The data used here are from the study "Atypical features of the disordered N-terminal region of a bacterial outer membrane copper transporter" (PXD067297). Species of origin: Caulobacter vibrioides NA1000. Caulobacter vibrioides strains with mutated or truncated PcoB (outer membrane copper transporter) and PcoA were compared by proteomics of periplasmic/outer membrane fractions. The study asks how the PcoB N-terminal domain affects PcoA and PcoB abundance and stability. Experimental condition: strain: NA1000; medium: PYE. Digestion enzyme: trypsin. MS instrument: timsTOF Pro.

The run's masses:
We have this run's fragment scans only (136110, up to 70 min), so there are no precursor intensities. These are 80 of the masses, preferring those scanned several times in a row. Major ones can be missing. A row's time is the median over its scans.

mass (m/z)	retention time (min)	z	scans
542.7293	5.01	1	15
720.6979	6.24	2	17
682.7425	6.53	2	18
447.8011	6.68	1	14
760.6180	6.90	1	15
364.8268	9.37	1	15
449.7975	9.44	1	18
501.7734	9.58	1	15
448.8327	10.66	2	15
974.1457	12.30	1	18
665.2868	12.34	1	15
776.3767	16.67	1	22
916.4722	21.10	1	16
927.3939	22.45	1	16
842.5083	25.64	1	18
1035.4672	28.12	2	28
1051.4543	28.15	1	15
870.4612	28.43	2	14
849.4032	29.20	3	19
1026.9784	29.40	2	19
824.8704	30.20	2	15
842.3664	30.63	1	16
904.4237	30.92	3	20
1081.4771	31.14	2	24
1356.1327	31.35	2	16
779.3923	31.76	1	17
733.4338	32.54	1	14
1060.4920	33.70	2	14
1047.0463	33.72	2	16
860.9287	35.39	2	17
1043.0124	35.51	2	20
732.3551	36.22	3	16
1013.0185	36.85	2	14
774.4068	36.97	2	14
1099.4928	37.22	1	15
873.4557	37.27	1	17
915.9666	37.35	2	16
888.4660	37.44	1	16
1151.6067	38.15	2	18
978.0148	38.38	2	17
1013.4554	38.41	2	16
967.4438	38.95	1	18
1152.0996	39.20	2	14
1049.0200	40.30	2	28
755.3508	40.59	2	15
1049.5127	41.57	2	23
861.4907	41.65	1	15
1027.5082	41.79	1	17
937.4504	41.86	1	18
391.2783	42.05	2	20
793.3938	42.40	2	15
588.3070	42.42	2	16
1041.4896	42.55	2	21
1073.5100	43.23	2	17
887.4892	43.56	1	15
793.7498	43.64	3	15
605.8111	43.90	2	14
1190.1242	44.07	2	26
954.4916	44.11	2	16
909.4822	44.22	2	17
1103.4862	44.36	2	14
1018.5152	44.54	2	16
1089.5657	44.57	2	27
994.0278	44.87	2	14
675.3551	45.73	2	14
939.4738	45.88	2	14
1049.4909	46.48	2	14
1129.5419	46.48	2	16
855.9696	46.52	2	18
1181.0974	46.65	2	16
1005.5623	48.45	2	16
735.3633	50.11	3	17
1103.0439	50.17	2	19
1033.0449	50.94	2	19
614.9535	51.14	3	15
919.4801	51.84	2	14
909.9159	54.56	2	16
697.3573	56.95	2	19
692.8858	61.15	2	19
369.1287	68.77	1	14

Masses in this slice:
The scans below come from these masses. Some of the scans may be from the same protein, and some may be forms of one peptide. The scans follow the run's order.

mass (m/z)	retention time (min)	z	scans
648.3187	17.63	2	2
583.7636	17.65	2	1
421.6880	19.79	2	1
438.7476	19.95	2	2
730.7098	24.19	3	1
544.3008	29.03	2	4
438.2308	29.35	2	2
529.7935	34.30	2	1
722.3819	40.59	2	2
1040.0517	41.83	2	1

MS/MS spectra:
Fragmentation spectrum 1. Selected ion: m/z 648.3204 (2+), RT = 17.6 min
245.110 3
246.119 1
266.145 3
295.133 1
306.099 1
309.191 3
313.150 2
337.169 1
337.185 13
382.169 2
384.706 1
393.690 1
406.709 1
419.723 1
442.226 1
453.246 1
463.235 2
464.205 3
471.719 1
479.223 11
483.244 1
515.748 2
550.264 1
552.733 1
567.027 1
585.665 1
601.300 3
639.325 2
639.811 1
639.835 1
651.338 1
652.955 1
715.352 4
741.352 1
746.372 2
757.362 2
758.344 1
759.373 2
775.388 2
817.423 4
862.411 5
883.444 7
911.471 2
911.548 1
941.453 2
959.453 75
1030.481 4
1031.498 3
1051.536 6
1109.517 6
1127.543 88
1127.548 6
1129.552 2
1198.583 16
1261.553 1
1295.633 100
First choice: no confident match

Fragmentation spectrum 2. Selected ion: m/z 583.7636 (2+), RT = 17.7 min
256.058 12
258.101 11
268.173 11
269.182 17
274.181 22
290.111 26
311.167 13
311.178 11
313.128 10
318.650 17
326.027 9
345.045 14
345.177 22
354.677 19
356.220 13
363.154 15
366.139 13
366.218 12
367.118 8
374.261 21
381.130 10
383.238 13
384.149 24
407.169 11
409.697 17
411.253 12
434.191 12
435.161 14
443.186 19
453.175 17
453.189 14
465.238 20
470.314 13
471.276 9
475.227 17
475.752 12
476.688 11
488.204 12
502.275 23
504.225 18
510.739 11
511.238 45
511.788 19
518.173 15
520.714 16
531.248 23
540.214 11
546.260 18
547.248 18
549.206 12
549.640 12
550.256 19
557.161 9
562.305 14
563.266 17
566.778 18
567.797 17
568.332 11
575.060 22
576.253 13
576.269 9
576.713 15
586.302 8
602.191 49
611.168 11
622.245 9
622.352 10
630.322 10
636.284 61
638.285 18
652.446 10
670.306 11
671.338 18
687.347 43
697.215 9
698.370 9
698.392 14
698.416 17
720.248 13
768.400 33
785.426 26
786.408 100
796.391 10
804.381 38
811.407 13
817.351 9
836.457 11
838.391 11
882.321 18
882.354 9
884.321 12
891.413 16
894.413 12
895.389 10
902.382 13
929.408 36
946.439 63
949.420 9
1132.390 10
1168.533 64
First choice: GYC[+57.0215]VRPASQE
Probability: 99%
Identified fragments: 318.650 = b5(2+); 363.154 = y3; 381.130 = b3; 434.191 = y4; 531.248 = y5; 546.260 = y9-H2O(2+); 636.284 = b5; 670.306 = y6-NH3; 687.347 = y6; 768.400 = y7-H2O; 786.408 = y7; 804.381 = b7; 891.413 = b8; 929.408 = y8-NH3; 946.439 = y8

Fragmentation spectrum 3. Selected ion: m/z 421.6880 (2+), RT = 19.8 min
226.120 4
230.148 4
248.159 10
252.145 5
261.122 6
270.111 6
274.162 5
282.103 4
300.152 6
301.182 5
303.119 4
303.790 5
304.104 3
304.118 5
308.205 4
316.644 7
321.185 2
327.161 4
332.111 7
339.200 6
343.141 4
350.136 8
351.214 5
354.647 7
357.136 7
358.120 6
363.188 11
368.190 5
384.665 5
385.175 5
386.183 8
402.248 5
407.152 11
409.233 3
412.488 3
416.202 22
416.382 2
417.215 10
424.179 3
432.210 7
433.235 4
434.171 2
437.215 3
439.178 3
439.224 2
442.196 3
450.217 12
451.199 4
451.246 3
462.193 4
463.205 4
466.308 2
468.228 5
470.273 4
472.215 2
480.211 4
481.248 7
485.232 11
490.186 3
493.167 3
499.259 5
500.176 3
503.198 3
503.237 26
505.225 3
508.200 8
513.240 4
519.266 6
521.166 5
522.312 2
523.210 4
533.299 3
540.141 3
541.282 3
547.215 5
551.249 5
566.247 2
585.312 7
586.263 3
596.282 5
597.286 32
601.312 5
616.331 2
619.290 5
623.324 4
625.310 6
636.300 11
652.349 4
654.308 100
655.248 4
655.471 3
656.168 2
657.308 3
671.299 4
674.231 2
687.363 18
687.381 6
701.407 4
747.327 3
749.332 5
First choice: GMGFSDTK
Probability: 99%
Identified fragments: 230.148 = y2-H2O; 248.159 = y2; 350.136 = int. FSD; 363.188 = y3; 384.665 = y7-NH3(2+); 407.152 = int. GFSD; 432.210 = y4-H2O; 450.217 = y4; 597.286 = y5; 636.300 = y6-H2O; 654.308 = y6

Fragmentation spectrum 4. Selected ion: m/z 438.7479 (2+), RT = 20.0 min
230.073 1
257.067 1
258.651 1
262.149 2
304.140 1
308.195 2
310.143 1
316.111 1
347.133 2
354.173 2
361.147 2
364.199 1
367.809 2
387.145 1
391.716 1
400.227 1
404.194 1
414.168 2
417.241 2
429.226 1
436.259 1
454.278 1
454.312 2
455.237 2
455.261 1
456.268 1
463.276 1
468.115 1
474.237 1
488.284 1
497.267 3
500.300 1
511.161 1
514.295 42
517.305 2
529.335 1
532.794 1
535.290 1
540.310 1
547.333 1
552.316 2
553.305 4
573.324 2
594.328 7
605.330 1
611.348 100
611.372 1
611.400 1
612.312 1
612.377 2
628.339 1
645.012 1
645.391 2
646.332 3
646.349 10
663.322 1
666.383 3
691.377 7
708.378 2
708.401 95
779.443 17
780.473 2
First choice: PAPPPIER
Probability: 99%
Identified fragments: 308.195 = int. PPI; 417.241 = y3; 497.267 = y4-NH3; 514.295 = y4; 611.348 = y5; 691.377 = y6-NH3; 708.401 = y6; 779.443 = y7

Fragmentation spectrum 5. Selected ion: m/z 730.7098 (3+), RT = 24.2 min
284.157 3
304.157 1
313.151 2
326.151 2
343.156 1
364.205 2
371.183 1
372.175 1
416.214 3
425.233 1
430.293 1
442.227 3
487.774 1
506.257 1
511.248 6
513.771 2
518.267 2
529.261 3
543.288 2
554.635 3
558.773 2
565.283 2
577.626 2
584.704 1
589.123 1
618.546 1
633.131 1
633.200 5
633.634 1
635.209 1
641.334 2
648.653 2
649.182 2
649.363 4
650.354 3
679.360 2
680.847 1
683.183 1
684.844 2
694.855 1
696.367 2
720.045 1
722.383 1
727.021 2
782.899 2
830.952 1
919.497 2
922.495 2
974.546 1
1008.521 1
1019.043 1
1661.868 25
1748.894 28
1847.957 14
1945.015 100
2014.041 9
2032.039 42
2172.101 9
First choice: SASPVSPPVSHPQPTYQPVSK
Probability: 90%
Identified fragments: 284.157 = int. SPV; 343.156 = b4; 442.227 = b5; 511.248 = b6-H2O; 518.267 = int. PPVSH; 529.261 = b6; 641.334 = y11(2+); 684.844 = b14(2+); 782.899 = y14(2+); 919.497 = y8; 1661.868 = y15; 1748.894 = y16; 1847.957 = y17; 1945.015 = y18; 2014.041 = y19-H2O; 2032.039 = y19

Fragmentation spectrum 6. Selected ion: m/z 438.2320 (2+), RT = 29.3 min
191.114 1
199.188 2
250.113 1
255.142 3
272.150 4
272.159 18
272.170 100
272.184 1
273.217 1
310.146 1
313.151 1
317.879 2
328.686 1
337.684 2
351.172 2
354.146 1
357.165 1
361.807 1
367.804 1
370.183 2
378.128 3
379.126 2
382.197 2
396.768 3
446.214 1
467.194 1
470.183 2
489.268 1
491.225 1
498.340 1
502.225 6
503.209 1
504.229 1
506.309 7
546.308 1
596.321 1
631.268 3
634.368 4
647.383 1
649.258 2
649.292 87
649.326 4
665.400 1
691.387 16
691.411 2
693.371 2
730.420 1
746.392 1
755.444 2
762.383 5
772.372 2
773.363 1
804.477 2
First choice: LIFDDPR
Probability: 99%
Identified fragments: 255.142 = y2-NH3; 272.170 = y2; 378.128 = int. FDD; 489.268 = b4; 502.225 = y4; 649.292 = y5; 762.383 = y6

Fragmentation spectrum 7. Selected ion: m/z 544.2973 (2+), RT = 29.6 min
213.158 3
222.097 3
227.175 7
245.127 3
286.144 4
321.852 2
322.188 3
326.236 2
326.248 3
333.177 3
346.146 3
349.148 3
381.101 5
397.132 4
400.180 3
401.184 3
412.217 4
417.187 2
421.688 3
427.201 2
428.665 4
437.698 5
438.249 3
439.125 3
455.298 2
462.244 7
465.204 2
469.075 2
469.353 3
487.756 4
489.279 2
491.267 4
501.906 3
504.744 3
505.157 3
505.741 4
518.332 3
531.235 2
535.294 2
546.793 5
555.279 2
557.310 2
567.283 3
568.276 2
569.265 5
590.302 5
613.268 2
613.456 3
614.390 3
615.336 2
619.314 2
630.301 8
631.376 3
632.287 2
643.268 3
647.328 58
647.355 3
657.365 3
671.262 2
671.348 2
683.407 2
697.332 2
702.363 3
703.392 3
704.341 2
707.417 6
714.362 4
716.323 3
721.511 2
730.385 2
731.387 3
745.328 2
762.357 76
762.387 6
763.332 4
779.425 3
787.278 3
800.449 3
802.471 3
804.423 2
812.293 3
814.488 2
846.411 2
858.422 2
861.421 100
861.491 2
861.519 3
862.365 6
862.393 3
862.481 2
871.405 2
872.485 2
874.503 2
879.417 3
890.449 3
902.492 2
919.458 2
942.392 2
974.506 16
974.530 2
First choice: LLVDGQVMGR
Probability: 99%
Identified fragments: 213.158 = int. LV; 227.175 = b2; 400.180 = int. VDGQ; 462.244 = y4; 487.756 = y9(2+); 535.294 = parent-H2O(2+); 590.302 = y5; 630.301 = y6-NH3; 647.328 = y6; 745.328 = y7-NH3; 762.357 = y7; 861.421 = y8; 974.506 = y9

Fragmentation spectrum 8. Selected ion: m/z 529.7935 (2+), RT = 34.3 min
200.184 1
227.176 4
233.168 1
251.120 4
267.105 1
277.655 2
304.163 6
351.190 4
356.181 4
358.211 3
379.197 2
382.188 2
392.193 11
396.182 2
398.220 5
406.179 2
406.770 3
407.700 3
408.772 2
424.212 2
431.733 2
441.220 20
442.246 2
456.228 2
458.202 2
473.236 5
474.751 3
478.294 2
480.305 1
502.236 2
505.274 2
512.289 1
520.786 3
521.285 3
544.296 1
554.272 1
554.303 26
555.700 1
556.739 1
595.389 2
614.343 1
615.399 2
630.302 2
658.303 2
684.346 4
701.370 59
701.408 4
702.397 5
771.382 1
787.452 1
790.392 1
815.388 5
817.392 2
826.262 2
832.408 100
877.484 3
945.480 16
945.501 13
First choice: LLMFIHER
Probability: 99%
Identified fragments: 227.176 = b2; 277.655 = y4(2+); 304.163 = y2; 351.190 = y5(2+); 358.211 = b3; 398.220 = int. FIH; 407.700 = y6-H2O(2+); 441.220 = y3; 505.274 = b4; 520.786 = parent-H2O(2+); 521.285 = parent-NH3(2+); 554.303 = y4; 684.346 = y5-NH3; 701.370 = y5; 815.388 = y6-NH3; 832.408 = y6; 945.501 = y7

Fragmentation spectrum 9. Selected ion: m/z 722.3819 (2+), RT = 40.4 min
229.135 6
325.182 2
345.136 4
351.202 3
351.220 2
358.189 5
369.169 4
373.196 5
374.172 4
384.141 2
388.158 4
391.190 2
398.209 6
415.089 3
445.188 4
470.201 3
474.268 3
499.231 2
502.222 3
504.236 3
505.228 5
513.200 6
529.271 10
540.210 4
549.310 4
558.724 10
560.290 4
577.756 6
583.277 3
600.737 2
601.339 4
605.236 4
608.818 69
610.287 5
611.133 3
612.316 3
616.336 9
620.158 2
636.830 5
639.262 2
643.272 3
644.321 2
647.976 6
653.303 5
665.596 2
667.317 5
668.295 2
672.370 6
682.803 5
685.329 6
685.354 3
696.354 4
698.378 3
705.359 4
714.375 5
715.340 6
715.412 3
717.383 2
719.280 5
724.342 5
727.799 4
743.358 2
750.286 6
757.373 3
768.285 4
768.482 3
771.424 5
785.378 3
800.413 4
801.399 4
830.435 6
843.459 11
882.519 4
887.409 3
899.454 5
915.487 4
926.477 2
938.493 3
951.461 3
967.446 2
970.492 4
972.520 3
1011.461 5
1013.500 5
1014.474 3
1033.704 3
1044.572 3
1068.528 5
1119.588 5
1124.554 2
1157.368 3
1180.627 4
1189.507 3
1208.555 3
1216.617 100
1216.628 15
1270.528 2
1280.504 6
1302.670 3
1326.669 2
First choice: VQPFEQVAAAVER
Probability: 99%
Identified fragments: 325.182 = b3; 374.172 = int. PFE; 474.268 = y4; 560.290 = y10(2+); 583.277 = b5-H2O; 608.818 = y11(2+); 616.336 = y6; 698.378 = y7-NH3; 715.412 = y7; 843.459 = y8; 899.454 = b8; 970.492 = b9; 972.520 = y9; 1119.588 = y10; 1216.628 = y11; 1326.669 = y12-H2O

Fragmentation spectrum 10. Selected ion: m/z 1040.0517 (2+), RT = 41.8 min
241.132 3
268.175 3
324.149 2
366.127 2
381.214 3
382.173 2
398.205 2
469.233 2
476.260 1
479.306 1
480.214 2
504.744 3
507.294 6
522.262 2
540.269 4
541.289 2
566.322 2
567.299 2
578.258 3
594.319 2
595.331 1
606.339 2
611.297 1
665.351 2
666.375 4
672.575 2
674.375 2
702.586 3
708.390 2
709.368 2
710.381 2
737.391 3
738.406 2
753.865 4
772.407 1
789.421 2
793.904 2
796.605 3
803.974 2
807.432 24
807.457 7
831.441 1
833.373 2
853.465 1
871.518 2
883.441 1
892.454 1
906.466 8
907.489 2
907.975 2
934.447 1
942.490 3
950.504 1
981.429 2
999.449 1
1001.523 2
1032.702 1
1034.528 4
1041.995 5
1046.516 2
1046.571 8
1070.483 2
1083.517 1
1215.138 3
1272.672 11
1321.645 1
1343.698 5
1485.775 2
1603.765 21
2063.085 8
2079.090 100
First choice: PVAPAASAAAPEPPPFNIYAK
Probability: 90%
Identified fragments: 381.214 = y3; 398.205 = int. PAASA; 507.294 = b6; 594.319 = b7; 665.351 = b8; 789.421 = b10-H2O; 807.432 = b10; 906.466 = y18(2+); 1046.571 = y9; 1272.672 = y11; 1343.698 = y12; 1485.775 = y14; 2079.090 = parent

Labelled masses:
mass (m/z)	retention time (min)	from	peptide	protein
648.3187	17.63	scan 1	not assigned	-
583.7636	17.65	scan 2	GYC[+57.0215]VRPASQE	Lipoprotein (A0A0H3CE45)
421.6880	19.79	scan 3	GMGFSDTK	DUF3052 domain-containing protein (A0A0H3CB58)
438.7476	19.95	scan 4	PAPPPIER	Uncharacterized protein (A0A0H3C8X9)
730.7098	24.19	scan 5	SASPVSPPVSHPQPTYQPVSK	Uncharacterized protein (A0A0H3C8X9)
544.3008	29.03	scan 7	LLVDGQVMGR	Uncharacterized protein (A0A0H3C8X9)
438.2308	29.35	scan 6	LIFDDPR	Uncharacterized protein (A0A0H3C8X9)
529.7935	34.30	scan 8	LLMFIHER	lexA
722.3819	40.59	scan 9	VQPFEQVAAAVER	hemN
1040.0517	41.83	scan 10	PVAPAASAAAPEPPPFNIYAK	Lipoprotein (A0A0H3CE45)

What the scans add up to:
- Scans 2 and 10: 2 peptides of Lipoprotein (CCNA_03168, A0A0H3CE45). These scans cover residues 39-59 and 212-221 of its 283 residues.
- Scans 4, 5, 6 and 7: 4 peptides of Uncharacterized protein (CCNA_02091, A0A0H3C8X9). These scans cover residues 92-101, 125-131, 245-252 and 267-287 of its 306 residues.